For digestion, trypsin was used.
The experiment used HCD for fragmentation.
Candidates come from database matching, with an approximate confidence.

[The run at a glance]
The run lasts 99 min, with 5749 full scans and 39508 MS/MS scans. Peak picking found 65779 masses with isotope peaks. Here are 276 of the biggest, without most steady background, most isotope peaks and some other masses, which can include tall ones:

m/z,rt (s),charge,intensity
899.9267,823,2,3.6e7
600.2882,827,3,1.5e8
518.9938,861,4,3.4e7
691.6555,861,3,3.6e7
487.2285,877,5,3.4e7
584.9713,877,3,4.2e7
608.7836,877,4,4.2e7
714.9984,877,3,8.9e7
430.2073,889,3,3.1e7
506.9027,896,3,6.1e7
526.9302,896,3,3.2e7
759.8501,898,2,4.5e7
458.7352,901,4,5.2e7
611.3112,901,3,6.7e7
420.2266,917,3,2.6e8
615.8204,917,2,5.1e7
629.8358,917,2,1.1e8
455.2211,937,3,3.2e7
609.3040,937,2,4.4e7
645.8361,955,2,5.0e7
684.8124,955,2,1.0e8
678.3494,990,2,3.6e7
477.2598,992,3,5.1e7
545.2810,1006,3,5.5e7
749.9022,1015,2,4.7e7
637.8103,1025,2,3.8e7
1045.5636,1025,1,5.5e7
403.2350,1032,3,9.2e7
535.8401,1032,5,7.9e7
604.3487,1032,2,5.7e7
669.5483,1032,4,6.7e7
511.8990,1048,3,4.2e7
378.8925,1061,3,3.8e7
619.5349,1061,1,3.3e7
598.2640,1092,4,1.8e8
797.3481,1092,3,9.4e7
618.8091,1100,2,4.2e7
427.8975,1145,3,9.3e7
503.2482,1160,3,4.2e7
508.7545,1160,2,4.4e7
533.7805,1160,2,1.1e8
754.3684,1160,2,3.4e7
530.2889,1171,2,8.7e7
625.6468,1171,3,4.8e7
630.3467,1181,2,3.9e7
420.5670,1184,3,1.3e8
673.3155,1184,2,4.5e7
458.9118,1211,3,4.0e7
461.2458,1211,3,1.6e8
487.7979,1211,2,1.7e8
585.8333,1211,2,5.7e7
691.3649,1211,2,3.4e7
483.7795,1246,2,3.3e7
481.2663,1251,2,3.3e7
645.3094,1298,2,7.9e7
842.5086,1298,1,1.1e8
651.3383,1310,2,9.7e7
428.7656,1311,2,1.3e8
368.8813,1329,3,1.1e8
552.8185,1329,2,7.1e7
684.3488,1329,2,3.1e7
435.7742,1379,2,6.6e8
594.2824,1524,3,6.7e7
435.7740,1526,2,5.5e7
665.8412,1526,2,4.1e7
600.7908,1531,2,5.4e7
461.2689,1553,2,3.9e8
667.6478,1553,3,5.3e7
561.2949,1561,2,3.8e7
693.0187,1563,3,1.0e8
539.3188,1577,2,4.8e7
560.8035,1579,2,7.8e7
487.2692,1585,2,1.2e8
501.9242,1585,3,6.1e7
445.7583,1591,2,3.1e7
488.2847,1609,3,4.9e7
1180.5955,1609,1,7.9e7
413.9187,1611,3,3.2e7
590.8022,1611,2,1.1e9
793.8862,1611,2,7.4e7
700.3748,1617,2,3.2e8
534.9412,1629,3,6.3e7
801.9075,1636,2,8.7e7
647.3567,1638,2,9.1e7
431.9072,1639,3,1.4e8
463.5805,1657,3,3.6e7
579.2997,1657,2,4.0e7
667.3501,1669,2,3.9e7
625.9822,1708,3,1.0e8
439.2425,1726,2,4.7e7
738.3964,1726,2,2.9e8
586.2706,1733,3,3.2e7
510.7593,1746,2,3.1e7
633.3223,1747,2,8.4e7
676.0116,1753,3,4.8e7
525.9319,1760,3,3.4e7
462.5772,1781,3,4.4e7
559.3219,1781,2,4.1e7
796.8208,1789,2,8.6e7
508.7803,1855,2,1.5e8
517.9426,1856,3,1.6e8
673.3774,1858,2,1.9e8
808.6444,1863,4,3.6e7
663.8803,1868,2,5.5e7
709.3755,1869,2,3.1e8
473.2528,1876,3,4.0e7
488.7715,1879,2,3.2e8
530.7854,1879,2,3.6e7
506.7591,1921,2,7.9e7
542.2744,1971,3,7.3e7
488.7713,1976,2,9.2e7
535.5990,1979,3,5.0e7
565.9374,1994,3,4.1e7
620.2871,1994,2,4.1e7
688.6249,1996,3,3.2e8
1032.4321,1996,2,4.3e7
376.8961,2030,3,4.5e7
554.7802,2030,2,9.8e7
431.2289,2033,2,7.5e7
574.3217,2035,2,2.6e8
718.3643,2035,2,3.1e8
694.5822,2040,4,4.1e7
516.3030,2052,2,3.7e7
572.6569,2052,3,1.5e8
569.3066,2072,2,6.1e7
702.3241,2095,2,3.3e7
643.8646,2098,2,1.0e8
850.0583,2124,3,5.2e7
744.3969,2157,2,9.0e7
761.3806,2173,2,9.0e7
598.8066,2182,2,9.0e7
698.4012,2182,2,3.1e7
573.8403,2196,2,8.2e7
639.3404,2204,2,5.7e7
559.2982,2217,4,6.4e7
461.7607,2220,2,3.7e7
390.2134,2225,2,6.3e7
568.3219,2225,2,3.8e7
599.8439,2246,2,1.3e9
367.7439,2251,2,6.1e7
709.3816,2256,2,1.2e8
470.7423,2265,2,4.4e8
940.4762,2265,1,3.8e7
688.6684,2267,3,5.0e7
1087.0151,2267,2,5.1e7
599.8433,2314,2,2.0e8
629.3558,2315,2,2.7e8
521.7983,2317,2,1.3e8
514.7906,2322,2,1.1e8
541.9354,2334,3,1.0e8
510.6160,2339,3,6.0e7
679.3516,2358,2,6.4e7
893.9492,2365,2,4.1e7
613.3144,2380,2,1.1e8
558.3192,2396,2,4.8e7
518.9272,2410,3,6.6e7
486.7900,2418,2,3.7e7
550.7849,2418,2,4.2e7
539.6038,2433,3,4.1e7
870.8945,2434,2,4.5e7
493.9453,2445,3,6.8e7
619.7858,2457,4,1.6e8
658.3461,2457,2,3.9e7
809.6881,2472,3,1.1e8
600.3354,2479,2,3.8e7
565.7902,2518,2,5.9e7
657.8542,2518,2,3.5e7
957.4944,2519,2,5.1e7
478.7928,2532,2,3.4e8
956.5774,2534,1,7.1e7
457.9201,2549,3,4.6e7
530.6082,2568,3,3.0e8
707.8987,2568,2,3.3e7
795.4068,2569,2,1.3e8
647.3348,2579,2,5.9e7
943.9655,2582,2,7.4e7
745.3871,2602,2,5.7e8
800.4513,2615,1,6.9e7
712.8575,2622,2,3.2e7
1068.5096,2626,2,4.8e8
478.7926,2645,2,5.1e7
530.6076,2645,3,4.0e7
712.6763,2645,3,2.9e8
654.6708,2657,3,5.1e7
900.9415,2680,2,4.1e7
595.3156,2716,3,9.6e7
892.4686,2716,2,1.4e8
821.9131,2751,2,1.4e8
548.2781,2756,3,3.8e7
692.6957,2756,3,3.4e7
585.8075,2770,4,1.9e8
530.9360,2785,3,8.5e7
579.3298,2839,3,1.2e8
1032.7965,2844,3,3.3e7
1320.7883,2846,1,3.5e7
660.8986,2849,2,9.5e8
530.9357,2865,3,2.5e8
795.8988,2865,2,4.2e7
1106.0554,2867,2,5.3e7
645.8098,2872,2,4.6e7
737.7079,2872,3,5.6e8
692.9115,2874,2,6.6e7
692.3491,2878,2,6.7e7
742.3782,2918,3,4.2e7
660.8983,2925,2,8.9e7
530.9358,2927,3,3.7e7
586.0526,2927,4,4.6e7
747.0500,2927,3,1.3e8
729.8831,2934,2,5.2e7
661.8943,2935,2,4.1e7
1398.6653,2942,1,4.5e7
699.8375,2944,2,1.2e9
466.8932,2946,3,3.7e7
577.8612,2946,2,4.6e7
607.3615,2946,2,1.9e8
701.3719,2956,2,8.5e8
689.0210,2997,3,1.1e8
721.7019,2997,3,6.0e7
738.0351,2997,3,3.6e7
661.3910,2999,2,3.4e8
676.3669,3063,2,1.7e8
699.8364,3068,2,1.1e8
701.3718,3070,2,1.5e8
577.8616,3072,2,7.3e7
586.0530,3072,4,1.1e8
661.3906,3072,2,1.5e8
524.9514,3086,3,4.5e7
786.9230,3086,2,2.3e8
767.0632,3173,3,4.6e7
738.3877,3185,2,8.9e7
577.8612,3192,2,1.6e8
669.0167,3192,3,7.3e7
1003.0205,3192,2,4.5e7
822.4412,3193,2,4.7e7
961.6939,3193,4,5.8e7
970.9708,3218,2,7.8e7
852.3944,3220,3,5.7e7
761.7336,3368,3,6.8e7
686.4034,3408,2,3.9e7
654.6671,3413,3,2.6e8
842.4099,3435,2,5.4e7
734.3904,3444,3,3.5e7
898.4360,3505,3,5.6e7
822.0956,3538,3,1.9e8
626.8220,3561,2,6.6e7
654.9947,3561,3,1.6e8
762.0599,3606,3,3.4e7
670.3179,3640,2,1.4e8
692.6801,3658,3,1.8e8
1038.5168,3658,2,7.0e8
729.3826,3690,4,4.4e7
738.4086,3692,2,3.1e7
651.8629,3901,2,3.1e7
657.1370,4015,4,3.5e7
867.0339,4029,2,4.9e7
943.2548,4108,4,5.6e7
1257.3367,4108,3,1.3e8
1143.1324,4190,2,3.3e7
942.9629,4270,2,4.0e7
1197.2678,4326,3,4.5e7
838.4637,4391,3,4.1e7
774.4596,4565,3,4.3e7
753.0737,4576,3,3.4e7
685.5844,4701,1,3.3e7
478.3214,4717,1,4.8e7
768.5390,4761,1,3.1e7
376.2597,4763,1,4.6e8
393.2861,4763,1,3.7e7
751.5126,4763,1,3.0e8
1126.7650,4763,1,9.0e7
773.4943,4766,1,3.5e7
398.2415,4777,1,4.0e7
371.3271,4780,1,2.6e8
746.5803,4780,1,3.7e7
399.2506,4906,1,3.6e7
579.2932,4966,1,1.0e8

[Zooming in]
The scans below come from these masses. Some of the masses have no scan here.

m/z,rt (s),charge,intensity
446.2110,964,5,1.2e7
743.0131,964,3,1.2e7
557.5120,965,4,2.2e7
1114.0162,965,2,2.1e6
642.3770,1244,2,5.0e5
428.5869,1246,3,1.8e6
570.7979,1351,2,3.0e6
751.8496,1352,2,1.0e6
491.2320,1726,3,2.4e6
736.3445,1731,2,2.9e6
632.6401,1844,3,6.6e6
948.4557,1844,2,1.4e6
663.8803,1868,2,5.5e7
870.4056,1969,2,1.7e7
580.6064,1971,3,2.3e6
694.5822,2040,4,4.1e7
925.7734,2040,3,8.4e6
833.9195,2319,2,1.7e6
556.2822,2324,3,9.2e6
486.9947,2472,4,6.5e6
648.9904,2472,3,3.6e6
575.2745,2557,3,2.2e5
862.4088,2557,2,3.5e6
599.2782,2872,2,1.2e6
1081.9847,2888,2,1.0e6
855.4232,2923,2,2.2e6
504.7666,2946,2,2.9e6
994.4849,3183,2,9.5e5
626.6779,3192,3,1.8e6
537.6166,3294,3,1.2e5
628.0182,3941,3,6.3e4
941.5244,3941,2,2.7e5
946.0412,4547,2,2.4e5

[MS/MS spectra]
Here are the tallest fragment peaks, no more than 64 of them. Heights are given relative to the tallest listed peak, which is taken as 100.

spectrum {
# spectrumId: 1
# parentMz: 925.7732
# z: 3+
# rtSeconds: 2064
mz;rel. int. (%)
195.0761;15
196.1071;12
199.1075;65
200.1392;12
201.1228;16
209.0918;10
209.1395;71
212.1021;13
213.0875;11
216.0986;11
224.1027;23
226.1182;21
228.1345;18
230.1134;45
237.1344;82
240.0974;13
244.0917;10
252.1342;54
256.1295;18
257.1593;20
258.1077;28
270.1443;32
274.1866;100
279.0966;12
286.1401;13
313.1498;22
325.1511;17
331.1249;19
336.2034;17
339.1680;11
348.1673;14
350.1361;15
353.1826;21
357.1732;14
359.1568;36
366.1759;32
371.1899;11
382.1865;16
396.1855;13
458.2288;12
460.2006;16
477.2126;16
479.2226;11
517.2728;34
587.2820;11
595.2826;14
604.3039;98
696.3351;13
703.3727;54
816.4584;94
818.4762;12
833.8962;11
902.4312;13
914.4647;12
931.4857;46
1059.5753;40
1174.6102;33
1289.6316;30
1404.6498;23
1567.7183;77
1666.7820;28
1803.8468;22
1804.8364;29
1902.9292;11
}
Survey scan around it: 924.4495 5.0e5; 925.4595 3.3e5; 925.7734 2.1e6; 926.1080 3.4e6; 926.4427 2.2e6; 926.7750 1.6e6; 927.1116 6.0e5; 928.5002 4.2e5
Peak assignments:
m/z 274.1866: y2 +VR
m/z 517.2728: y5 +GGE
m/z 604.3039: y6 +S
m/z 703.3727: y7 +V
m/z 816.4584: y8 +L
m/z 931.4857: y9 +D
m/z 1059.5753: y10 +K
m/z 1174.6102: y11 +D
m/z 1289.6316: y12 +D
m/z 1404.6498: y13 +D
m/z 1567.7183: y14 +Y
m/z 1666.7820: y15 +V
m/z 833.8962: y15²⁺
m/z 1803.8468: y16 +H
m/z 902.4312: y16²⁺
m/z 1902.9292: y17 +V
m/z 257.1593: y2-NH3
m/z 587.2820: y6-NH3
m/z 914.4647: y9-NH3
m/z 224.1027: b3-H2O
m/z 325.1511: b4-H2O
m/z 396.1855: b5-H2O
m/z 199.1075: int(PT)
m/z 209.1395: int(VH-CO)
m/z 212.1021: int(TQ-H2O)
m/z 230.1134: int(TQ)
m/z 237.1344: int(VH)
m/z 240.0974: int(QE-H2O)
m/z 244.0917: int(GGE)
m/z 252.1342: int(PTA-H2O)
m/z 258.1077: int(QE)
m/z 270.1443: int(PTA)
m/z 279.0966: int(YD)
m/z 286.1401: int(SPT)
m/z 331.1249: int(SGGE)
m/z 336.2034: int(VHV)
m/z 348.1673: int(EVH-H2O)
m/z 359.1568: int(TQE)
m/z 366.1759: int(EVH)
m/z 371.1899: int(PTAT)
m/z 460.2006: int(TTQE)
m/z 1804.8364: y16 iso1
Top candidate: GSPTATTQEVHVYDDDKDLVSGGEVR
ID confidence: almost certain
Other possibilities: none in contention

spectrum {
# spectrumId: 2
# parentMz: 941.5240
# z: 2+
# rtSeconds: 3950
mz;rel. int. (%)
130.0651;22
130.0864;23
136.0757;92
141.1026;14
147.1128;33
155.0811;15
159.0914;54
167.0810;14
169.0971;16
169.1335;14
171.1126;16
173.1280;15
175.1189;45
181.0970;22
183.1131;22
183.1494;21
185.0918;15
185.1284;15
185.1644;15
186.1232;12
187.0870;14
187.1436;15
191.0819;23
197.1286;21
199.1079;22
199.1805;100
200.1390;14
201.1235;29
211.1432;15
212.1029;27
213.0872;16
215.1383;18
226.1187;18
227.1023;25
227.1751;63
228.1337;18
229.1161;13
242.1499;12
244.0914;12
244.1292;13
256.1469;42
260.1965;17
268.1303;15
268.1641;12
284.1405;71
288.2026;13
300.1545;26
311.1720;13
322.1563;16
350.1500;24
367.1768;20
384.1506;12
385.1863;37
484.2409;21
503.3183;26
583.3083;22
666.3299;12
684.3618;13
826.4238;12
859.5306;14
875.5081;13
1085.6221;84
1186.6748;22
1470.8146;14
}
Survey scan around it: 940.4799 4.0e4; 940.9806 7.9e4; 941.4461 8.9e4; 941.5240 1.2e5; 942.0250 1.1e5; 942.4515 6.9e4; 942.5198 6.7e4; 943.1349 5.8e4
Peak assignments:
m/z 147.1128: y1 +K
m/z 260.1965: y2 +L
m/z 503.3183: y5 +TAA
m/z 859.5306: y9
m/z 1085.6221: y11 +PE
m/z 1186.6748: y12 +T
m/z 227.1751: b2 +LL
m/z 130.0864: y1-NH3
m/z 199.1805: a2
m/z 226.1187: int(TAA-H2O)
m/z 244.1292: int(TAA)
m/z 300.1545: int(LAD)
m/z 367.1768: int(PWT-H2O)
m/z 385.1863: int(PWT)
m/z 484.2409: int(PESGL)
m/z 583.3083: int(PESGLV)
m/z 159.0914: immonium W
Top candidate: LLADPWTPESGLVTAALK
ID confidence: highly likely
Other possibilities: none in contention

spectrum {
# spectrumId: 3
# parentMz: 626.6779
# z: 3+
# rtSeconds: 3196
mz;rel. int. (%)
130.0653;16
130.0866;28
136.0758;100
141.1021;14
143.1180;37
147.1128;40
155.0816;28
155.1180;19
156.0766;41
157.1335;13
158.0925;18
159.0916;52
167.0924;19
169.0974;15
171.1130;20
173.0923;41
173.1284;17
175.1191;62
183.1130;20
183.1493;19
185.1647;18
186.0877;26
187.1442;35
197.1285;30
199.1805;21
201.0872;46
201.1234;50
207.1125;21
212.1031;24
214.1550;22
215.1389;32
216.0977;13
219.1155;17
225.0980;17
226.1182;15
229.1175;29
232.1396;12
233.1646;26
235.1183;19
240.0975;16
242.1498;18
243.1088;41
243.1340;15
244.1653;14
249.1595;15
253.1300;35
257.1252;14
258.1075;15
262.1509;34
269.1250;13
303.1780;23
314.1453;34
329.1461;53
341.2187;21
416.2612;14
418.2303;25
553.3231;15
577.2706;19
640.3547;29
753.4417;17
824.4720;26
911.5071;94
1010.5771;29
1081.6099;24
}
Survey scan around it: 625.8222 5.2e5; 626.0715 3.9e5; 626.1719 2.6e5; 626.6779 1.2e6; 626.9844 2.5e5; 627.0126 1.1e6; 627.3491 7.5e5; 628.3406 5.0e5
Peak assignments:
m/z 175.1191: y1 +R
m/z 232.1396: y2 +G
m/z 303.1780: y3 +A
m/z 416.2612: y4 +I
m/z 553.3231: y5 +H
m/z 640.3547: y6 +S
m/z 753.4417: y7 +L
m/z 824.4720: y8 +A
m/z 911.5071: y9 +S
m/z 1010.5771: y10 +V
m/z 1081.6099: y11 +A
m/z 201.0872: b2 +AE
m/z 329.1461: b3 +Q
m/z 158.0925: y1-NH3
m/z 173.0923: a2
m/z 242.1498: int(IAG)
m/z 243.1088: int(GGQ)
m/z 257.1252: int(GQA)
m/z 314.1453: int(GGQA)
m/z 341.2187: int(LLGG)
Top candidate: AEQLLGGQAVSALSHIAGR
ID confidence: almost certain
Other possibilities: none in contention

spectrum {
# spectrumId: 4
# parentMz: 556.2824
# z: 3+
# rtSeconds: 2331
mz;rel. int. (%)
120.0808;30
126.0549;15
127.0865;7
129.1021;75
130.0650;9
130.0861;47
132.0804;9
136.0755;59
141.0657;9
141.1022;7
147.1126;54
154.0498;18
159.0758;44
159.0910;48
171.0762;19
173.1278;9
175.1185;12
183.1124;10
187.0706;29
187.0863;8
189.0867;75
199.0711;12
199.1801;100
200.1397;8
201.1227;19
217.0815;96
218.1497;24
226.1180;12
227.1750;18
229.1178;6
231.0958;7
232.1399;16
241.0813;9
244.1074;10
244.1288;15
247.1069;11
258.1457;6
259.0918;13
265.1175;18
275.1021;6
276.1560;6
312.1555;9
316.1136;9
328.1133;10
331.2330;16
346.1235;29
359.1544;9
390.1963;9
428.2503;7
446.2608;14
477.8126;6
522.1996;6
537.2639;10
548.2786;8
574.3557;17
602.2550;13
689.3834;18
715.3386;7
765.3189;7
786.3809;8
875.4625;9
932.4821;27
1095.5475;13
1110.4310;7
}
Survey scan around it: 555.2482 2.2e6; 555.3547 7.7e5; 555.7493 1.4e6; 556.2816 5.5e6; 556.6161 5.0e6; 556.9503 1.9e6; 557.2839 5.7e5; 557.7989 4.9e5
Peak assignments:
m/z 147.1126: y1 +K
m/z 218.1497: y2 +A
m/z 331.2330: y3 +L
m/z 446.2608: y4 +D
m/z 574.3557: y5 +K
m/z 689.3834: y6 +D
m/z 875.4625: y7 +W
m/z 932.4821: y8 +G
m/z 1095.5475: y9 +Y
m/z 548.2786: y9²⁺
m/z 227.1750: b2 +IL
m/z 129.1021: y1-H2O
m/z 130.0861: y1-NH3
m/z 200.1397: y2-H2O
m/z 201.1227: y2-NH3
m/z 428.2503: y4-H2O
m/z 199.1801: a2
m/z 328.1133: int(SEE-H2O)
m/z 346.1235: int(SEE)
m/z 359.1544: int(DKD)
m/z 522.1996: int(YGWD)
m/z 136.0755: immonium Y
m/z 159.0910: immonium W
Top candidate: ILSEEYGWDKDLAK
ID confidence: almost certain
Other possibilities: none in contention

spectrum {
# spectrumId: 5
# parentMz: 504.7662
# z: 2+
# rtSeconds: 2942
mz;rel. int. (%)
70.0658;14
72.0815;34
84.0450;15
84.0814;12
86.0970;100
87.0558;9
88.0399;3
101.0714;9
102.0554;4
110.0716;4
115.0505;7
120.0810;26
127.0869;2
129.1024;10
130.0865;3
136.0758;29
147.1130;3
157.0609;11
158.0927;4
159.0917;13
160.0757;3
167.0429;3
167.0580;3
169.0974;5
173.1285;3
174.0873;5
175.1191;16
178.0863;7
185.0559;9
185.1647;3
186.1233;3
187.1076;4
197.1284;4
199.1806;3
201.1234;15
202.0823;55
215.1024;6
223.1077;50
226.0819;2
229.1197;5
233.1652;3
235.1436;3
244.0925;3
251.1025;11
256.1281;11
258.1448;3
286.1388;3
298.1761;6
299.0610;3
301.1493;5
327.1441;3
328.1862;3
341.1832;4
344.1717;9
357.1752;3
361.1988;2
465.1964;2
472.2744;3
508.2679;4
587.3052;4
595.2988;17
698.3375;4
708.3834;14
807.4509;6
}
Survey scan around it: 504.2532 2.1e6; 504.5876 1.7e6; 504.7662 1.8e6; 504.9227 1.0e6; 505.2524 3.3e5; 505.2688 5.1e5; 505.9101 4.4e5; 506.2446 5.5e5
Peak assignments:
m/z 175.1191: y1 +R
m/z 361.1988: y2 +W
m/z 508.2679: y3 +F
m/z 595.2988: y4 +S
m/z 708.3834: y5 +L
m/z 807.4509: y6 +V
m/z 202.0823: b2 +SN
m/z 301.1493: b3 +V
m/z 158.0927: y1-NH3
m/z 344.1717: y2-NH3
m/z 185.0559: b2-NH3
m/z 174.0873: a2
m/z 173.1285: int(LS-CO)
m/z 201.1234: int(LS)
m/z 72.0815: immonium V
m/z 86.0970: immonium L/I
m/z 87.0558: immonium N
m/z 120.0810: immonium F
m/z 159.0917: immonium W
Top candidate: SNVLSFWR
ID confidence: almost certain
Other possibilities: none in contention

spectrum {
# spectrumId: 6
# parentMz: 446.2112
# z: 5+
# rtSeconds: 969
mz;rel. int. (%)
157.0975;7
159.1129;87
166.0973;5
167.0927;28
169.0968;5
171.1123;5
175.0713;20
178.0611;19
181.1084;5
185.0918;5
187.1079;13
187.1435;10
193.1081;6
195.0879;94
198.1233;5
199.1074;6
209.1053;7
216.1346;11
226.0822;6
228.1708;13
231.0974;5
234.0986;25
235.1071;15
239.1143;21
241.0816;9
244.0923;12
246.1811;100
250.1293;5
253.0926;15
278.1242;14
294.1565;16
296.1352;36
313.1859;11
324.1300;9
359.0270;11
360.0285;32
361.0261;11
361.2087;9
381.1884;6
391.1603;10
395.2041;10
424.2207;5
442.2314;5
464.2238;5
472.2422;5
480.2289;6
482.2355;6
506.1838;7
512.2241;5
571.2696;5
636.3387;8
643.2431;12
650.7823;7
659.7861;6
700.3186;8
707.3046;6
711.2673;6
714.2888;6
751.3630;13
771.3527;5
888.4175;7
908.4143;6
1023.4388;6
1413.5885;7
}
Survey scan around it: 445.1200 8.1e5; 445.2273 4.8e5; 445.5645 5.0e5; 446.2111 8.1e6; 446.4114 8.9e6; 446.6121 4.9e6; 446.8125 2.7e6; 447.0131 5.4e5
Peak assignments:
m/z 246.1811: y2 +VK
m/z 361.2087: y3 +D
m/z 181.1084: y3²⁺
m/z 636.3387: y5 +FQ
m/z 751.3630: y6 +D
m/z 888.4175: y7 +H
m/z 480.2289: y8²⁺ +A
m/z 175.0713: b2 +SS
m/z 228.1708: y2-H2O
m/z 472.2422: y4-NH3
Top candidate: SSVGHTPSKEEEAHDFQDVK
ID confidence: highly likely
Other possibilities: none in contention

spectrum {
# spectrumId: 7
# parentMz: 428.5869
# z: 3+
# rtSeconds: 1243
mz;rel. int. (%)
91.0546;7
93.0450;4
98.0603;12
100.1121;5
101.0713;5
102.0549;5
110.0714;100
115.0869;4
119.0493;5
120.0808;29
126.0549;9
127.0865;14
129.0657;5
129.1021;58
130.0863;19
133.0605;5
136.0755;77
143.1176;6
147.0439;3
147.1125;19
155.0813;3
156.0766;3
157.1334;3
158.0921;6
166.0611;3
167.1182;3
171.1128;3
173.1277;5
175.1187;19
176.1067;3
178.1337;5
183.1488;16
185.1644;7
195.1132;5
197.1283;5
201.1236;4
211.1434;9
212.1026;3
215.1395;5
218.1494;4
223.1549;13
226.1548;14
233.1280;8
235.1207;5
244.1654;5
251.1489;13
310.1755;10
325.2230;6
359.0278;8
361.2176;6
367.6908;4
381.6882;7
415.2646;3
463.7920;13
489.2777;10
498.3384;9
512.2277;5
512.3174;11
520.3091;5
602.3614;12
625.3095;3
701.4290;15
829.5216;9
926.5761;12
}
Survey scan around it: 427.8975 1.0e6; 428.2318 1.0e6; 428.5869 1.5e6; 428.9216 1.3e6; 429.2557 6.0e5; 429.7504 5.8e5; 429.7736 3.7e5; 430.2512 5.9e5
Peak assignments:
m/z 175.1187: y1 +R
m/z 361.2176: y3 +VS
m/z 489.2777: y4 +Q
m/z 602.3614: y5 +I
m/z 701.4290: y6 +V
m/z 829.5216: y7 +K
m/z 415.2646: y7²⁺
m/z 926.5761: y8 +P
m/z 463.7920: y8²⁺
m/z 512.3174: y9²⁺ +P
m/z 158.0921: y1-NH3
m/z 233.1280: a2
m/z 325.2230: int(PKV)
m/z 101.0713: immonium Q
m/z 136.0755: immonium Y
Top candidate: YPPPKVIQVSR
ID confidence: almost certain
Other possibilities: none in contention

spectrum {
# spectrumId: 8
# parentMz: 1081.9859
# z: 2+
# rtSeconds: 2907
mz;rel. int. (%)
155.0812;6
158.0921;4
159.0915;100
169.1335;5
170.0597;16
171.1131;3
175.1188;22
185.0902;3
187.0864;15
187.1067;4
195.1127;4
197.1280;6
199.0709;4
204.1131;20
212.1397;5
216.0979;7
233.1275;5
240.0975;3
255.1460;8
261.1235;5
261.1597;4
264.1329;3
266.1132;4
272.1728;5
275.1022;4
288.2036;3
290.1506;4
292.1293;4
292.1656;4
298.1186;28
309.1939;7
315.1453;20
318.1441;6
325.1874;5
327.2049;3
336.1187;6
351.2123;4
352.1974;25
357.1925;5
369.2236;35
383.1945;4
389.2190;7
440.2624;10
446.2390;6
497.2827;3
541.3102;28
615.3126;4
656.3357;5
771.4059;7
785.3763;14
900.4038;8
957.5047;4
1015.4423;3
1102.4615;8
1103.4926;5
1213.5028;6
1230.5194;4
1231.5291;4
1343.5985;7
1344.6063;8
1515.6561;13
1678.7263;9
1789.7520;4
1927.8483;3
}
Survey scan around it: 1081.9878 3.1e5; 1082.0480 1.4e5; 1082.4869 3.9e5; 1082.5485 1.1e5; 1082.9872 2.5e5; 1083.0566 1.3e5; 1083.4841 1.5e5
Peak assignments:
m/z 175.1188: y1 +R
m/z 272.1728: y2 +P
m/z 369.2236: y3 +P
m/z 440.2624: y4 +A
m/z 541.3102: y5 +T
m/z 656.3357: y6 +D
m/z 785.3763: y7 +E
m/z 900.4038: y8 +D
m/z 1015.4423: y9 +D
m/z 1102.4615: y10 +S
m/z 1230.5194: y11 +Q
m/z 1343.5985: y12 +I
m/z 1515.6561: y14 +GD
m/z 1678.7263: y15 +Y
m/z 171.1131: b2 +GI
m/z 357.1925: b3 +W
m/z 158.0921: y1-NH3
m/z 255.1460: y2-NH3
m/z 351.2123: y3-H2O
m/z 352.1974: y3-NH3
m/z 1213.5028: y11-NH3
m/z 1789.7520: y16-NH3
m/z 195.1127: int(PP)
m/z 216.0979: int(QS)
m/z 264.1329: int(QY-CO)
m/z 292.1293: int(QY)
m/z 315.1453: int(WQ)
m/z 336.1187: int(YGD)
m/z 159.0915: immonium W
m/z 1231.5291: y11 iso1
m/z 1344.6063: y12 iso1
Top candidate: GIWQYGDIQSDDEDTAPPR
ID confidence: almost certain
Other possibilities: none in contention

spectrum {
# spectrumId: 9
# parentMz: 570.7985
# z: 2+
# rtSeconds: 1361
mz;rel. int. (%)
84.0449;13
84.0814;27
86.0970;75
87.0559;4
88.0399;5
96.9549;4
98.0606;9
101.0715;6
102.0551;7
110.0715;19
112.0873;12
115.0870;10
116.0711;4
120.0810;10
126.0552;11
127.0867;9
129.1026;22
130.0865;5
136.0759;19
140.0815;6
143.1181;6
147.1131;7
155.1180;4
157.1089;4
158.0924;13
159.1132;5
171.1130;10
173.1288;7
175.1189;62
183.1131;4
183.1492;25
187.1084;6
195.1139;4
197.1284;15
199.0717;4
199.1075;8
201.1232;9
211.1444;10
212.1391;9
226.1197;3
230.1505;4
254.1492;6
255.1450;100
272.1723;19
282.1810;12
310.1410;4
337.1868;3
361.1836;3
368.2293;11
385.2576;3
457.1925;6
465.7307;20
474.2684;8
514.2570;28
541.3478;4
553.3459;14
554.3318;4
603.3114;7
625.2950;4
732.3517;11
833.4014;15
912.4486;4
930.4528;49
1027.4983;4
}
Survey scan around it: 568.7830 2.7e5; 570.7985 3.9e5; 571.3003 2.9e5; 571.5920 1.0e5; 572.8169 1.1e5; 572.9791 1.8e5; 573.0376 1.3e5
Peak assignments:
m/z 175.1189: y1 +R
m/z 361.1836: y3 +AD
m/z 474.2684: y4 +I
m/z 603.3114: y5 +E
m/z 732.3517: y6 +E
m/z 833.4014: y7 +T
m/z 930.4528: y8 +P
m/z 465.7307: y8²⁺
m/z 1027.4983: y9 +P
m/z 514.2570: y9²⁺
m/z 211.1444: b2 +IP
m/z 157.1089: y1-H2O
m/z 158.0924: y1-NH3
m/z 912.4486: y8-H2O
m/z 183.1492: a2
m/z 457.1925: int(PTEE)
m/z 84.0449: immonium E-H2O
m/z 86.0970: immonium L/I
m/z 88.0399: immonium D
m/z 102.0551: immonium E
m/z 112.0873: immonium R-NH3
Top candidate: IPPTEEIADR
ID confidence: almost certain
Other possibilities: none in contention

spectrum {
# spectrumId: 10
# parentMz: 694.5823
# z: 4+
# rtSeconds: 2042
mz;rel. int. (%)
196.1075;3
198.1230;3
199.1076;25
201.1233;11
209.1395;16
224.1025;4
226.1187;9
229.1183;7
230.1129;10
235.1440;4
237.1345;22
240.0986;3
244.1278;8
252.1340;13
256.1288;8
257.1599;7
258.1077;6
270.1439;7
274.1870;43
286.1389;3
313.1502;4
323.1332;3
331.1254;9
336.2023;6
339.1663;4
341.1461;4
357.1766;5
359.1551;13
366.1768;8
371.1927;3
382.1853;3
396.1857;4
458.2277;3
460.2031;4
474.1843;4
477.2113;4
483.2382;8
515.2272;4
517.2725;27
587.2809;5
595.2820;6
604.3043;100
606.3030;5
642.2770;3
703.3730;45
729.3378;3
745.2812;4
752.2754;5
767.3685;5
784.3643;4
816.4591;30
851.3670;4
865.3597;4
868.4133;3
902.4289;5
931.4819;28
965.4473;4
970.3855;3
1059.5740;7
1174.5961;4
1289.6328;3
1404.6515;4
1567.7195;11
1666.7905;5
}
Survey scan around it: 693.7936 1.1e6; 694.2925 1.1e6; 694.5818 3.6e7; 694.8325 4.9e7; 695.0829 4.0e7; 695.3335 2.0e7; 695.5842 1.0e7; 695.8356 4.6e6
The same neutral mass as scan 1, at another charge and at about the same time. The peaks in common include that scan's y9, y10, y11, y12, y13, y14, y15 and y16²⁺.
Peak assignments:
m/z 274.1870: y2 +VR
m/z 517.2725: y5 +GGE
m/z 604.3043: y6 +S
m/z 703.3730: y7 +V
m/z 816.4591: y8 +L
m/z 931.4819: y9 +D
m/z 1059.5740: y10 +K
m/z 1174.5961: y11 +D
m/z 1289.6328: y12 +D
m/z 1404.6515: y13 +D
m/z 1567.7195: y14 +Y
m/z 784.3643: y14²⁺
m/z 1666.7905: y15 +V
m/z 902.4289: y16²⁺ +H
m/z 257.1599: y2-NH3
m/z 587.2809: y6-NH3
m/z 224.1025: b3-H2O
m/z 396.1857: b5-H2O
m/z 199.1076: int(PT)
m/z 201.1233: int(EV-CO)
m/z 209.1395: int(VH-CO)
m/z 229.1183: int(EV)
m/z 230.1129: int(TQ)
m/z 237.1345: int(VH)
m/z 240.0986: int(QE-H2O)
m/z 244.1278: int(DK)
m/z 252.1340: int(PTA-H2O)
m/z 258.1077: int(QE)
m/z 270.1439: int(PTA)
m/z 286.1389: int(SPT)
m/z 331.1254: int(SGGE)
m/z 336.2023: int(VHV)
m/z 339.1663: int(QEV-H2O)
m/z 341.1461: int(TQE-H2O)
m/z 357.1766: int(QEV)
m/z 359.1551: int(TQE)
m/z 366.1768: int(EVH)
m/z 371.1927: int(PTAT)
m/z 458.2277: int(TQEV)
m/z 460.2031: int(TTQE)
m/z 474.1843: int(DDDK)
m/z 515.2272: int(HVYD)
Top candidate: GSPTATTQEVHVYDDDKDLVSGGEVR
ID confidence: almost certain
Other possibilities: none in contention

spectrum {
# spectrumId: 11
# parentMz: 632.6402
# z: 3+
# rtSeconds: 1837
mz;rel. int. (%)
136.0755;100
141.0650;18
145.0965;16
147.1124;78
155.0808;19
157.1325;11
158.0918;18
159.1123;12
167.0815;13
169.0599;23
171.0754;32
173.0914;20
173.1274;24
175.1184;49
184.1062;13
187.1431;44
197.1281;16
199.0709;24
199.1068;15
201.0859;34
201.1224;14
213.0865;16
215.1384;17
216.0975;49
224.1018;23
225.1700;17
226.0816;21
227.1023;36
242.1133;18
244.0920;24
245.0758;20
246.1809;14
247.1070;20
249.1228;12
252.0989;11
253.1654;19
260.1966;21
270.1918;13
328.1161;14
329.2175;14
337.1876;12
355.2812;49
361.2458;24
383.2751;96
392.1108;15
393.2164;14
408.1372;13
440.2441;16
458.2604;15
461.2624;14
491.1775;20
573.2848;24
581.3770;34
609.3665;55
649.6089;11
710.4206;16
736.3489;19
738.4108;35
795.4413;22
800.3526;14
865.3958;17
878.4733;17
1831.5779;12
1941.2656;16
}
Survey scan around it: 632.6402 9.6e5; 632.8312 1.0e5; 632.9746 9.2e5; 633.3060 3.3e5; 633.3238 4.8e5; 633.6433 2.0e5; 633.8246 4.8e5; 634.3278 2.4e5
Peak assignments:
m/z 147.1124: y1 +K
m/z 246.1809: y2 +V
m/z 393.2164: y3 +M[Oxidation]
m/z 800.3526: y6 +YDE
m/z 270.1918: b2 +RL
m/z 383.2751: b3 +L
m/z 609.3665: b5 +PE
m/z 738.4108: b6 +E
m/z 795.4413: b7 +G
m/z 329.2175: y3-CH4SO
m/z 458.2604: y4-CH4SO
m/z 573.2848: y5-CH4SO
m/z 736.3489: y6-CH4SO
m/z 865.3958: y7-CH4SO
m/z 253.1654: b2-NH3
m/z 878.4733: b8-H2O
m/z 355.2812: a3
m/z 581.3770: a5
m/z 710.4206: a6
m/z 392.1108: int(DEM[Oxidation])
m/z 408.1372: int(EYD)
m/z 491.1775: int(DEM[Oxidation]V)
m/z 136.0755: immonium Y
Top candidate: RLLPEEGTAEYDEM[Oxidation]VK
ID confidence: almost certain
Other possibilities: none in contention

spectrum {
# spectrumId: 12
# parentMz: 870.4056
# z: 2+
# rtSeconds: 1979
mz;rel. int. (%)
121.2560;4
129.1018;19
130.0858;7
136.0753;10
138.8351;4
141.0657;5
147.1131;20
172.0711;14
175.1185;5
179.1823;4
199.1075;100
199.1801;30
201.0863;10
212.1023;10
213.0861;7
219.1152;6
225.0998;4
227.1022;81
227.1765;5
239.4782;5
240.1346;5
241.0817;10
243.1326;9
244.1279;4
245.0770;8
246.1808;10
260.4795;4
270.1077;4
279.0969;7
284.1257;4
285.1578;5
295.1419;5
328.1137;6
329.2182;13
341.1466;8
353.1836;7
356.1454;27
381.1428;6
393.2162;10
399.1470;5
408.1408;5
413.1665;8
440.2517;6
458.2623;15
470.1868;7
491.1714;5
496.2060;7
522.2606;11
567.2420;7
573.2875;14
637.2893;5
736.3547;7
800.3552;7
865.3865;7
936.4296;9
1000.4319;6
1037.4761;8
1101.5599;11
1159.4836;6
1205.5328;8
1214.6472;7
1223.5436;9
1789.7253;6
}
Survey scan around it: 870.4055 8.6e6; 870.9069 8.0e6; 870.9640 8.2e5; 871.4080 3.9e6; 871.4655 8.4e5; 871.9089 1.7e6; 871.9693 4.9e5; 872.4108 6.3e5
Against scan 11, the neutral mass is about 156.10 Da lighter. The peaks in common include scan 11's y1, y2, y3 and y6. Moved by the same mass: scan 11's b3 to 227.1765 (b2 here).
Peak assignments:
m/z 147.1131: y1 +K
m/z 246.1808: y2 +V
m/z 393.2162: y3 +M[Oxidation]
m/z 522.2606: y4 +E
m/z 637.2893: y5 +D
m/z 800.3552: y6 +Y
m/z 1000.4319: y8 +AE
m/z 227.1765: b2 +LL
m/z 129.1018: y1-H2O
m/z 130.0858: y1-NH3
m/z 329.2182: y3-CH4SO
m/z 458.2623: y4-CH4SO
m/z 573.2875: y5-CH4SO
m/z 736.3547: y6-CH4SO
m/z 936.4296: y8-CH4SO
m/z 1037.4761: y9-CH4SO
m/z 1223.5436: y11-CH4SO
m/z 199.1801: a2
m/z 136.0753: immonium Y
Top candidate: LLPEEGTAEYDEM[Oxidation]VK
ID confidence: almost certain
Other possibilities: none in contention

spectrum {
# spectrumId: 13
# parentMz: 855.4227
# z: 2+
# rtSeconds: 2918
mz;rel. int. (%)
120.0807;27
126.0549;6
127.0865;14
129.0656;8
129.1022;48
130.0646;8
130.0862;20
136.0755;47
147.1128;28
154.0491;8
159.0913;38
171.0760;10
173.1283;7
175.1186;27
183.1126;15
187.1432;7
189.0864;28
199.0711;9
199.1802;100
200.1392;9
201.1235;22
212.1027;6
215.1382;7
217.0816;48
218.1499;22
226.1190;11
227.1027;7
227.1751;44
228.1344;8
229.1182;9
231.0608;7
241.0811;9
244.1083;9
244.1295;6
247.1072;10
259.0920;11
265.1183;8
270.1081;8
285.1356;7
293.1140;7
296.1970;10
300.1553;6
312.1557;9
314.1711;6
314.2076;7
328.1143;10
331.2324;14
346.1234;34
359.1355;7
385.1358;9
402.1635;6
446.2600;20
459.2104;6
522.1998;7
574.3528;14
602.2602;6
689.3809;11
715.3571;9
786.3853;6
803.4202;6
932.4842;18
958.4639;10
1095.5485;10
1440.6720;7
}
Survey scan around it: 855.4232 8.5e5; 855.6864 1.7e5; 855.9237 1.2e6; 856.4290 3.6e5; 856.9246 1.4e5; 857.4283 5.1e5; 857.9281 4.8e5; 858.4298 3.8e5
Peak assignments: no assignments
Top candidate: not identified

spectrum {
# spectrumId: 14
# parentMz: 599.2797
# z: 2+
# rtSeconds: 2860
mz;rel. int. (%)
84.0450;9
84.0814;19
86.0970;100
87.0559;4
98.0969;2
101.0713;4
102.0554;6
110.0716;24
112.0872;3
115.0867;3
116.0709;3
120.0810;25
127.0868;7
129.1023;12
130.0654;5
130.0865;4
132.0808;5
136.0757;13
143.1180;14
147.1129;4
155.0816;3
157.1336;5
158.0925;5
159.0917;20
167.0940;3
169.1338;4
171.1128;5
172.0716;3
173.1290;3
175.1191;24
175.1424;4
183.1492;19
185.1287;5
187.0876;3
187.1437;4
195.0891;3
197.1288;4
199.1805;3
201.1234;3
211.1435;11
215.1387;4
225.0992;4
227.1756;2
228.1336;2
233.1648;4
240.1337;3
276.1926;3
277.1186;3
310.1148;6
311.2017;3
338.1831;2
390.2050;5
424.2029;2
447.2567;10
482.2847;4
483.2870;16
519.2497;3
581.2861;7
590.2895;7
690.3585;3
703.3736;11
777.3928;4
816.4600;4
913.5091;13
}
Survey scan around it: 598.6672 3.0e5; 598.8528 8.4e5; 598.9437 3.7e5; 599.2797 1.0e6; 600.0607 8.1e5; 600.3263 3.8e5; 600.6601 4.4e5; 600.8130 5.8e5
Peak assignments:
m/z 147.1129: y1 +K
m/z 390.2050: y3 +EN
m/z 519.2497: y4 +E
m/z 590.2895: y5 +A
m/z 703.3736: y6 +L
m/z 130.0865: y1-NH3
m/z 102.0554: a1
m/z 84.0450: immonium E-H2O
m/z 84.0814: immonium K-NH3
m/z 86.0970: immonium L/I
m/z 87.0559: immonium N
m/z 110.0716: immonium H
Top candidate: ENNHLAEENK
ID confidence: about even
Other possibilities: none in contention

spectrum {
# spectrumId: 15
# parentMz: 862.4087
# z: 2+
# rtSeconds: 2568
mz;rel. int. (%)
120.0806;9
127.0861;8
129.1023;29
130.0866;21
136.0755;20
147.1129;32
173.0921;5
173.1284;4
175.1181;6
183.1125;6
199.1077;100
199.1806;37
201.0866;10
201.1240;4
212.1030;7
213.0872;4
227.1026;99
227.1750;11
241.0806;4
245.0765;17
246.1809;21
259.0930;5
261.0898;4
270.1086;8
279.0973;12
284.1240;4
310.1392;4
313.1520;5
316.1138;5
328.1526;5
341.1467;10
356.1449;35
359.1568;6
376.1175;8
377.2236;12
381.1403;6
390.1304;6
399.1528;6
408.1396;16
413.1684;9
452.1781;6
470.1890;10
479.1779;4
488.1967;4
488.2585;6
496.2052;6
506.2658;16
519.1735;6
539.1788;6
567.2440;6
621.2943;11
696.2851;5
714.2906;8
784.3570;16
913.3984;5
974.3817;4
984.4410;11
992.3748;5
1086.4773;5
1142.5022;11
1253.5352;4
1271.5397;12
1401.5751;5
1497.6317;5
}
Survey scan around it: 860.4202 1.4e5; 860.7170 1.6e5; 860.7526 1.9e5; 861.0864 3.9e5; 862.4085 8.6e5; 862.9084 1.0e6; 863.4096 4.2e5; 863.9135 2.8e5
Compared with scan 12, this peptide measures about 15.99 Da lighter. The peaks in common include that scan's b2, y1 and y2. Moved by the same mass: that scan's y3 to 377.2236, y4 to 506.2658, y5 to 621.2943, y6 to 784.3570, y8 to 984.4410.
Peak assignments:
m/z 147.1129: y1 +K
m/z 246.1809: y2 +V
m/z 377.2236: y3 +M
m/z 506.2658: y4 +E
m/z 621.2943: y5 +D
m/z 784.3570: y6 +Y
m/z 913.3984: y7 +E
m/z 984.4410: y8 +A
m/z 1142.5022: y10 +GT
m/z 1271.5397: y11 +E
m/z 1497.6317: y13 +PE
m/z 227.1750: b2 +LL
m/z 129.1023: y1-H2O
m/z 130.0866: y1-NH3
m/z 488.2585: y4-H2O
m/z 1253.5352: y11-H2O
m/z 199.1806: a2
m/z 316.1138: int(EEG)
m/z 356.1449: int(PEE)
m/z 359.1568: int(EGTA)
m/z 376.1175: int(DEM)
m/z 390.1304: int(EYD-H2O)
m/z 408.1396: int(EYD)
m/z 413.1684: int(PEEG)
m/z 479.1779: int(AEYD)
m/z 539.1788: int(YDEM)
m/z 136.0755: immonium Y
Top candidate: LLPEEGTAEYDEMVK
ID confidence: almost certain
Other possibilities: none in contention

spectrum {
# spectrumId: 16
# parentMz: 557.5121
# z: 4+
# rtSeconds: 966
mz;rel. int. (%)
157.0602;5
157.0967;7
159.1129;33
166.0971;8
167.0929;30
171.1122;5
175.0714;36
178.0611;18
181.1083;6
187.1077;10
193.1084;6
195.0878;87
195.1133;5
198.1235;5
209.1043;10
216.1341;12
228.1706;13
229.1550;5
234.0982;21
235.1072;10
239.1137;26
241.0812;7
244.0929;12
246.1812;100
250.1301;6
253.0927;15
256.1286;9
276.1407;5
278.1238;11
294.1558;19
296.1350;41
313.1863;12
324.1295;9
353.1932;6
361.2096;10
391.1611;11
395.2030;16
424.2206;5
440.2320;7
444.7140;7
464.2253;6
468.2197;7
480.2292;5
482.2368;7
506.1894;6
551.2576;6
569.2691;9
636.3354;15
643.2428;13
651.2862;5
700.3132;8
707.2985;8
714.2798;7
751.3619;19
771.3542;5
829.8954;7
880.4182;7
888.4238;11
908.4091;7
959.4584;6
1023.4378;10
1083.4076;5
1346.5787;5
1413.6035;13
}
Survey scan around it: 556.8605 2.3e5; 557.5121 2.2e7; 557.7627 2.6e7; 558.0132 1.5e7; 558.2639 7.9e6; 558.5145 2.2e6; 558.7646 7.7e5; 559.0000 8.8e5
The same neutral mass as scan 6, in a different charge state and at about the same time. The peaks in common include scan 6's b2, y2, y3, y3²⁺, y5, y6, y7 and y8²⁺.
Peak assignments:
m/z 246.1812: y2 +VK
m/z 361.2096: y3 +D
m/z 181.1083: y3²⁺
m/z 636.3354: y5 +FQ
m/z 751.3619: y6 +D
m/z 888.4238: y7 +H
m/z 444.7140: y7²⁺
m/z 959.4584: y8 +A
m/z 480.2292: y8²⁺
m/z 1346.5787: y11 +EEE
m/z 829.8954: y14²⁺ +PSK
m/z 880.4182: y15²⁺ +T
m/z 175.0714: b2 +SS
m/z 468.2197: b5 +VGH
m/z 569.2691: b6 +T
m/z 228.1706: y2-H2O
m/z 229.1550: y2-NH3
m/z 157.0602: b2-H2O
m/z 256.1286: b3-H2O
m/z 551.2576: b6-H2O
m/z 278.1238: int(GHT-H2O)
m/z 294.1558: int(VGH)
m/z 296.1350: int(GHT)
m/z 313.1863: int(PSK)
m/z 324.1295: int(AHD)
m/z 391.1611: int(DFQ)
m/z 395.2030: int(VGHT)
m/z 506.1894: int(DFQD)
m/z 700.3132: int(PSKEEE)
Top candidate: SSVGHTPSKEEEAHDFQDVK
ID confidence: almost certain
Other possibilities: none in contention

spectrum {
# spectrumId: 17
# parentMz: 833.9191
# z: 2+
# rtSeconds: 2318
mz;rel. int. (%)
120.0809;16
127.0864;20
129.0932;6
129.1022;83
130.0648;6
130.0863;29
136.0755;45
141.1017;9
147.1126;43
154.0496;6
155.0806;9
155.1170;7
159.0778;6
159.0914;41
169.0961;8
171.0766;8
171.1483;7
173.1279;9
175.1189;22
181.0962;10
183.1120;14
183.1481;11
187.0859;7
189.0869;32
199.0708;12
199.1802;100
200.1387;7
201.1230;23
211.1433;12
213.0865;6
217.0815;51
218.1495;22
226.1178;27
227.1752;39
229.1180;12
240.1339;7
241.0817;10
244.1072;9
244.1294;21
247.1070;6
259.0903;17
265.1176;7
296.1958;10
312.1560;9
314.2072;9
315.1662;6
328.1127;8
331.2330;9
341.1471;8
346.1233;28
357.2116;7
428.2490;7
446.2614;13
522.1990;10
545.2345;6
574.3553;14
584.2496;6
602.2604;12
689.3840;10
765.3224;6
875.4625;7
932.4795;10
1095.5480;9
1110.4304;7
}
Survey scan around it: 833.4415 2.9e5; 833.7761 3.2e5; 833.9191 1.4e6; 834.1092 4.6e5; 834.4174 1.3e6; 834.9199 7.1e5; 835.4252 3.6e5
The same neutral mass as scan 4, at another charge and at about the same time. Recurring here: that scan's y2, y3, y4, y5, y6, y7, y8 and y9.
Peak assignments:
m/z 147.1126: y1 +K
m/z 218.1495: y2 +A
m/z 331.2330: y3 +L
m/z 446.2614: y4 +D
m/z 574.3553: y5 +K
m/z 689.3840: y6 +D
m/z 875.4625: y7 +W
m/z 932.4795: y8 +G
m/z 1095.5480: y9 +Y
m/z 227.1752: b2 +IL
m/z 314.2072: b3 +S
m/z 129.1022: y1-H2O
m/z 130.0863: y1-NH3
m/z 200.1387: y2-H2O
m/z 201.1230: y2-NH3
m/z 428.2490: y4-H2O
m/z 296.1958: b3-H2O
m/z 199.1802: a2
m/z 189.0869: int(SE-CO)
m/z 199.0708: int(SE-H2O)
m/z 217.0815: int(SE)
m/z 229.1180: int(DL)
m/z 241.0817: int(EE-H2O)
m/z 244.1072: int(GW)
m/z 244.1294: int(DK)
m/z 259.0903: int(EE)
m/z 328.1127: int(SEE-H2O)
m/z 346.1233: int(SEE)
m/z 357.2116: int(KDL)
m/z 522.1990: int(YGWD)
m/z 545.2345: int(WDKD)
m/z 136.0755: immonium Y
m/z 159.0914: immonium W
Top candidate: ILSEEYGWDKDLAK
ID confidence: almost certain
Other possibilities: none in contention

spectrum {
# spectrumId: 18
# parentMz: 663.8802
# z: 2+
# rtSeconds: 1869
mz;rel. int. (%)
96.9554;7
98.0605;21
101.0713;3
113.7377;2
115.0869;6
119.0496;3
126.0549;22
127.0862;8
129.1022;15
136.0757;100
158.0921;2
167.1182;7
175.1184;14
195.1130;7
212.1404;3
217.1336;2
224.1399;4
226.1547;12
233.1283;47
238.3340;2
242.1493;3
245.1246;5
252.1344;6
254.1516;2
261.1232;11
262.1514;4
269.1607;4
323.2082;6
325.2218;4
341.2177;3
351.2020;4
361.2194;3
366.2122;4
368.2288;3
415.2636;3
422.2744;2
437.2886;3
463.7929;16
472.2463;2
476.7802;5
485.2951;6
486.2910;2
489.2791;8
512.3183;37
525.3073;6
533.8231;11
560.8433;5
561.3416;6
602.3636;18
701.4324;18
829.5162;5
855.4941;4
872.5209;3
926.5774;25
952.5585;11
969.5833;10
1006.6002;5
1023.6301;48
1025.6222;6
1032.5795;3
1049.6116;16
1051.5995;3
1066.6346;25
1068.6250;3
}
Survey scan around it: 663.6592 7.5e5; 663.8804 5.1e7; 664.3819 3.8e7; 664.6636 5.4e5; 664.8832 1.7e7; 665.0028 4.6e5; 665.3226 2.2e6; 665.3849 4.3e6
Relative to scan 7, this peptide measures about 43.01 Da heavier. Recurring here: scan 7's y4, y5, y6, y7, y7²⁺, y8, y8²⁺ and y9²⁺.
Peak assignments:
m/z 175.1184: y1 +R
m/z 262.1514: y2 +S
m/z 361.2194: y3 +V
m/z 489.2791: y4 +Q
m/z 602.3636: y5 +I
m/z 701.4324: y6 +V
m/z 829.5162: y7 +K
m/z 415.2636: y7²⁺
m/z 926.5774: y8 +P
m/z 463.7929: y8²⁺
m/z 1023.6301: y9 +P
m/z 512.3183: y9²⁺
m/z 560.8433: y10²⁺ +P
m/z 158.0921: y1-NH3
m/z 245.1246: y2-NH3
m/z 472.2463: y4-NH3
m/z 1006.6002: y9-NH3
m/z 167.1182: int(PP-CO)
m/z 195.1130: int(PP)
m/z 226.1547: int(PK)
m/z 242.1493: int(IQ)
m/z 323.2082: int(PPK)
m/z 325.2218: int(PKV)
m/z 341.2177: int(VIQ)
m/z 422.2744: int(PPKV)
m/z 101.0713: immonium Q
m/z 136.0757: immonium Y
m/z 561.3416: y10²⁺ iso1
Top candidate: [Carbamyl]-YPPPKVIQVSR
ID confidence: about even
Other possibilities: YPPPK[Carbamyl]VIQVSR [less likely]
Positional isomers that this scan does not fully resolve.

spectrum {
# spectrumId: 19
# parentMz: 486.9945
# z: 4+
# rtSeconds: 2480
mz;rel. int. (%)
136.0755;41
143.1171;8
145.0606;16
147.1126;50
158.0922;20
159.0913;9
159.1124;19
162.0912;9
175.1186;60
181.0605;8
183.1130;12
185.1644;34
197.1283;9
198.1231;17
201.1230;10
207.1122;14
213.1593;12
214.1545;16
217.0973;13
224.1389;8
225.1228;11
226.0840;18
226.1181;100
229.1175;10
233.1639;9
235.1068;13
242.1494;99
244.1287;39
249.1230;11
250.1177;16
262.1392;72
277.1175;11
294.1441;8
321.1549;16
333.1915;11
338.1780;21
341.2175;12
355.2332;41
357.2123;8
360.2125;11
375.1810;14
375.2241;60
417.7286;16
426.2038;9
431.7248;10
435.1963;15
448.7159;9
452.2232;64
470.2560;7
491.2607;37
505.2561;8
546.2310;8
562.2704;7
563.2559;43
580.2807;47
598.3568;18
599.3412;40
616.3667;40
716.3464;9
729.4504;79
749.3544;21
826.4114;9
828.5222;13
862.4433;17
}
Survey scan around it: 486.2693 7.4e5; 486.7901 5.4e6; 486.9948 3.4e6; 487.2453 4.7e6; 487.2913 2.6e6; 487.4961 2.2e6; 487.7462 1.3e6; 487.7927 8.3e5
Peak assignments:
m/z 175.1186: y1 +R
m/z 338.1780: y2 +Y
m/z 452.2232: y3 +N
m/z 580.2807: y4 +Q
m/z 749.3544: b6
m/z 375.1810: b6²⁺
m/z 862.4433: b7 +L
m/z 431.7248: b7²⁺
m/z 505.2561: b8²⁺ +F
m/z 158.0922: y1-NH3
m/z 321.1549: y2-NH3
m/z 435.1963: y3-NH3
m/z 562.2704: y4-H2O
m/z 563.2559: y4-NH3
m/z 235.1068: a2
m/z 136.0755: immonium Y
Top candidate: FDKRSDLFENLQNYR
ID confidence: almost certain
Other possibilities: none in contention
Likely co-fragmented peptide: GSVLQILDK [z=2] - b2 145.0606, y1 147.1126, b3 244.1287, y2 262.1392, b4 357.2123, y3 375.2241, b6 598.3568, y5 616.3667, y6 729.4504

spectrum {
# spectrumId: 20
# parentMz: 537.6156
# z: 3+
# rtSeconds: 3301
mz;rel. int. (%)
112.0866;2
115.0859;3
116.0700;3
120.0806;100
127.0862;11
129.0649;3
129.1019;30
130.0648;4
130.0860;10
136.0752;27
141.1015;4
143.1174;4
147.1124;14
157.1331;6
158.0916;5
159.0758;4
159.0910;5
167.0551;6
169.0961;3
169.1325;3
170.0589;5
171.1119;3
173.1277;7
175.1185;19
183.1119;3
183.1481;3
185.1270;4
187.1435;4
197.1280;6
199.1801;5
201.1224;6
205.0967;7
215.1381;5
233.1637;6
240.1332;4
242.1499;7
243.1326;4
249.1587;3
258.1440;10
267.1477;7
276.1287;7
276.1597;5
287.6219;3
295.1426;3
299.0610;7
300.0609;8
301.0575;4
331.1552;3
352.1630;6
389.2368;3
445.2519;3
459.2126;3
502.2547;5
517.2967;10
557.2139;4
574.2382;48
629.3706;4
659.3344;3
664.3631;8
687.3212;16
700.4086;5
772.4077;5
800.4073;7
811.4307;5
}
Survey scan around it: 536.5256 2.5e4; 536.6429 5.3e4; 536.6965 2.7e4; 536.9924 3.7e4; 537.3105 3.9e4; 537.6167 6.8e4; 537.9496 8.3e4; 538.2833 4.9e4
Peak assignments:
m/z 147.1124: y1 +K
m/z 389.2368: y3 +LE
m/z 517.2967: y5 +GA
m/z 664.3631: y6 +F
m/z 811.4307: y7 +F
m/z 331.1552: b2 +RC[Propionamide]
m/z 459.2126: b3 +Q
m/z 574.2382: b4 +D
m/z 287.6219: b4²⁺
m/z 687.3212: b5 +L
m/z 800.4073: b6 +L
m/z 129.1019: y1-H2O
m/z 130.0860: y1-NH3
m/z 258.1440: y2-H2O
m/z 557.2139: b4-NH3
m/z 659.3344: b11-H2O²⁺
m/z 772.4077: a6
m/z 129.0649: int(GA)
m/z 157.1331: int(AL-CO)
m/z 185.1270: int(AL)
m/z 205.0967: int(FG)
m/z 215.1381: int(LE-CO)
m/z 242.1499: int(GAL)
m/z 243.1326: int(LE)
m/z 267.1477: int(FF-CO)
m/z 295.1426: int(FF)
m/z 352.1630: int(FFG)
m/z 112.0866: immonium R-NH3
m/z 120.0806: immonium F
Top candidate: RC[Propionamide]QDLLFFGALEK
ID confidence: more likely than not
Other possibilities: none in contention

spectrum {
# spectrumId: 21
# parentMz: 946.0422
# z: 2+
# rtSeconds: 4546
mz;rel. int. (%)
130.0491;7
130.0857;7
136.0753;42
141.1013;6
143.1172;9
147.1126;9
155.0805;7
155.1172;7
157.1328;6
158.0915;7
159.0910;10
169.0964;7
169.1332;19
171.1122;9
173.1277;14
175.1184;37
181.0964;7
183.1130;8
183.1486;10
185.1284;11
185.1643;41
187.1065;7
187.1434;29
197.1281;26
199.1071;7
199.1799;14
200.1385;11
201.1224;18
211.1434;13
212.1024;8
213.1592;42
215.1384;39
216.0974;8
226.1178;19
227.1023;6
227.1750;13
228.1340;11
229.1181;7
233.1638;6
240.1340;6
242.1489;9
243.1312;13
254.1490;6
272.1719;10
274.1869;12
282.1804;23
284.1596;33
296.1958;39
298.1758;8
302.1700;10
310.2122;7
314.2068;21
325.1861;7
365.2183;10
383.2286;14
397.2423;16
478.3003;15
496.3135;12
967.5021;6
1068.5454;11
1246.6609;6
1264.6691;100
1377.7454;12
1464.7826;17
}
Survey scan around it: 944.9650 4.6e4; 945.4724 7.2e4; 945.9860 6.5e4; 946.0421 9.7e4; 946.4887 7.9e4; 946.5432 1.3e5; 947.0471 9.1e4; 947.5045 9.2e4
Peak assignments:
m/z 175.1184: y1 +R
m/z 967.5021: y8
m/z 1068.5454: y9 +T
m/z 1264.6691: y11 +PV
m/z 1377.7454: y12 +L
m/z 1464.7826: y13 +S
m/z 213.1592: b2 +VI
m/z 314.2068: b3 +T
m/z 158.0915: y1-NH3
m/z 1246.6609: y11-H2O
m/z 296.1958: b3-H2O
m/z 496.3135: b5-H2O
m/z 185.1643: a2
m/z 284.1596: int(TLS-H2O)
m/z 298.1758: int(SLP)
m/z 302.1700: int(TLS)
m/z 310.2122: int(LPV)
m/z 397.2423: int(SLPV)
Top candidate: VITLSLPVTSMLSNLFR
ID confidence: almost certain
Other possibilities: none in contention

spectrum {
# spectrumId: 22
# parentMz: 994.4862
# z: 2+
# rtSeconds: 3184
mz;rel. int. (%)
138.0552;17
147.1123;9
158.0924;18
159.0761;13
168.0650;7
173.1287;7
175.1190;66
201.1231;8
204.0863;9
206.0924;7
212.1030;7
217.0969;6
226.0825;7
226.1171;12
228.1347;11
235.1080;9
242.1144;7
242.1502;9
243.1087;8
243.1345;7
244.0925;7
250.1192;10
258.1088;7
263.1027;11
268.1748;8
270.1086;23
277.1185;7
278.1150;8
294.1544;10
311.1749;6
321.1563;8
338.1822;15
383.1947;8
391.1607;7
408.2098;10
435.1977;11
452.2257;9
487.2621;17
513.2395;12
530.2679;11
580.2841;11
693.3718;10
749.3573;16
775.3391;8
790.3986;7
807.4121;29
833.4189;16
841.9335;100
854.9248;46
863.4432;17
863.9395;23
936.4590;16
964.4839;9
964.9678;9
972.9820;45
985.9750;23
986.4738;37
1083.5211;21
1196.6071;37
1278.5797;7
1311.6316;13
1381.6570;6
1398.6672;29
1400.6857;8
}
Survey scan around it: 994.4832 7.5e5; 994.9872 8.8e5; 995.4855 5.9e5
Compared with scan 19, this peptide measures about 43.01 Da heavier. Recurring here: scan 19's y1, y2, y3 and y4.
Peak assignments:
m/z 175.1190: y1 +R
m/z 338.1822: y2 +Y
m/z 452.2257: y3 +N
m/z 580.2841: y4 +Q
m/z 693.3718: y5 +L
m/z 807.4121: y6 +N
m/z 936.4590: y7 +E
m/z 1083.5211: y8 +F
m/z 1196.6071: y9 +L
m/z 1311.6316: y10 +D
m/z 1398.6672: y11 +S
m/z 863.4432: y13²⁺ +K[Carbamyl]R
m/z 263.1027: b2 +FD
m/z 158.0924: y1-NH3
m/z 321.1563: y2-NH3
m/z 435.1977: y3-NH3
m/z 854.9248: y13-NH3²⁺
m/z 775.3391: b6-NH3
m/z 1278.5797: b10-NH3
m/z 235.1080: a2
m/z 985.9750: prec-NH3²⁺
m/z 226.0825: int(EN-H2O)
m/z 228.1347: int(NL)
m/z 242.1502: int(LQ)
m/z 243.1087: int(QN)
m/z 244.0925: int(EN)
m/z 250.1192: int(NY-CO)
m/z 277.1185: int(FE)
m/z 278.1150: int(NY)
m/z 391.1607: int(FEN)
m/z 530.2679: int(DK[Carbamyl]RS)
m/z 863.9395: y13²⁺ iso1
m/z 986.4738: prec-NH3²⁺ iso1
Top candidate: FDK[Carbamyl]RSDLFENLQNYR
ID confidence: about even
Other possibilities: [Carbamyl]-FDKRSDLFENLQNYR [less likely]
Positional isomers that this scan does not fully resolve.

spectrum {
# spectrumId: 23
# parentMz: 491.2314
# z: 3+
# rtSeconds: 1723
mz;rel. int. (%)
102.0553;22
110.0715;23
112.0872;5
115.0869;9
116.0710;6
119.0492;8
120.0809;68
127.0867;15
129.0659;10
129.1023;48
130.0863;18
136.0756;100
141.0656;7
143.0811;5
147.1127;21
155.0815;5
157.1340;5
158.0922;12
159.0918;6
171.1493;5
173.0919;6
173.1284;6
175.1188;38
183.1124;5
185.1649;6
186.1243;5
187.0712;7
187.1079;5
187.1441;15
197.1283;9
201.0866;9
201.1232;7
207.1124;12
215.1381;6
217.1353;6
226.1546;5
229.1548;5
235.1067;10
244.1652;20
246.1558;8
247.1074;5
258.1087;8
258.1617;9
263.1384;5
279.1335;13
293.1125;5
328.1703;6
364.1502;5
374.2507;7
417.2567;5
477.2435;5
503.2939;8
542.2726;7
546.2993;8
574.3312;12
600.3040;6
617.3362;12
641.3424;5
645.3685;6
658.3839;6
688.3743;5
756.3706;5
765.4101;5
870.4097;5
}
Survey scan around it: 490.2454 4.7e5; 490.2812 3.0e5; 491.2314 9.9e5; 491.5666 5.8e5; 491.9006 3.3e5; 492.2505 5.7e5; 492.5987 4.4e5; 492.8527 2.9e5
Peak assignments:
m/z 175.1188: y1 +R
m/z 246.1558: y2 +A
m/z 417.2567: y3 +K[Carbamyl]
m/z 546.2993: y4 +E
m/z 617.3362: y5 +A
m/z 688.3743: y6 +A
m/z 129.0659: b2 +AG
m/z 258.1087: b3 +E
m/z 158.0922: y1-NH3
m/z 600.3040: y5-NH3
m/z 364.1502: int(EYA)
m/z 102.0553: immonium E
m/z 112.0872: immonium R-NH3
m/z 136.0756: immonium Y
Top candidate: AGEYAEYAAEK[Carbamyl]AR
ID confidence: highly likely
Other possibilities: none in contention

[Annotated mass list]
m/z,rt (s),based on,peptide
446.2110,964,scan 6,SSVGHTPSKEEEAHDFQDVK
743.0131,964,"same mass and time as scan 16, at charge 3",SSVGHTPSKEEEAHDFQDVK
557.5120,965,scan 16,SSVGHTPSKEEEAHDFQDVK
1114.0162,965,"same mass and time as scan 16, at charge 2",SSVGHTPSKEEEAHDFQDVK
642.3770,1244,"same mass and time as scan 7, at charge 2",YPPPKVIQVSR
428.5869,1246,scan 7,YPPPKVIQVSR
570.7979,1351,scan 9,IPPTEEIADR
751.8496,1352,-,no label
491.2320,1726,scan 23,AGEYAEYAAEK[Carbamyl]AR
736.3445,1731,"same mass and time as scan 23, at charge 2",AGEYAEYAAEK[Carbamyl]AR
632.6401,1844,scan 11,RLLPEEGTAEYDEM[Oxidation]VK
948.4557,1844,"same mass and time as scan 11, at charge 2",RLLPEEGTAEYDEM[Oxidation]VK
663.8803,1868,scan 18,[Carbamyl]-YPPPKVIQVSR (site uncertain)
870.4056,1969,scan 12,LLPEEGTAEYDEM[Oxidation]VK
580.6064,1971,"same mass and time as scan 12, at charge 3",LLPEEGTAEYDEM[Oxidation]VK
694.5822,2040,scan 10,GSPTATTQEVHVYDDDKDLVSGGEVR
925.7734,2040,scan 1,GSPTATTQEVHVYDDDKDLVSGGEVR
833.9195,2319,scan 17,ILSEEYGWDKDLAK
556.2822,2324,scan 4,ILSEEYGWDKDLAK
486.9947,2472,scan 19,FDKRSDLFENLQNYR
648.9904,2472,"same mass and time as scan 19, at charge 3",FDKRSDLFENLQNYR
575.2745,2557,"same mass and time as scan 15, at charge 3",LLPEEGTAEYDEMVK
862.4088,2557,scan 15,LLPEEGTAEYDEMVK
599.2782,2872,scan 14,ENNHLAEENK (uncertain)
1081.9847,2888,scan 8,GIWQYGDIQSDDEDTAPPR
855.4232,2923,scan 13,no label
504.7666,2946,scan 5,SNVLSFWR
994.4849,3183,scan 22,FDK[Carbamyl]RSDLFENLQNYR (site uncertain)
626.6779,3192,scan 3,AEQLLGGQAVSALSHIAGR
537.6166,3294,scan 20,RC[Propionamide]QDLLFFGALEK (uncertain)
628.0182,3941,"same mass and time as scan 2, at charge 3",LLADPWTPESGLVTAALK
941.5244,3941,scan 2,LLADPWTPESGLVTAALK
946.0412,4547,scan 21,VITLSLPVTSMLSNLFR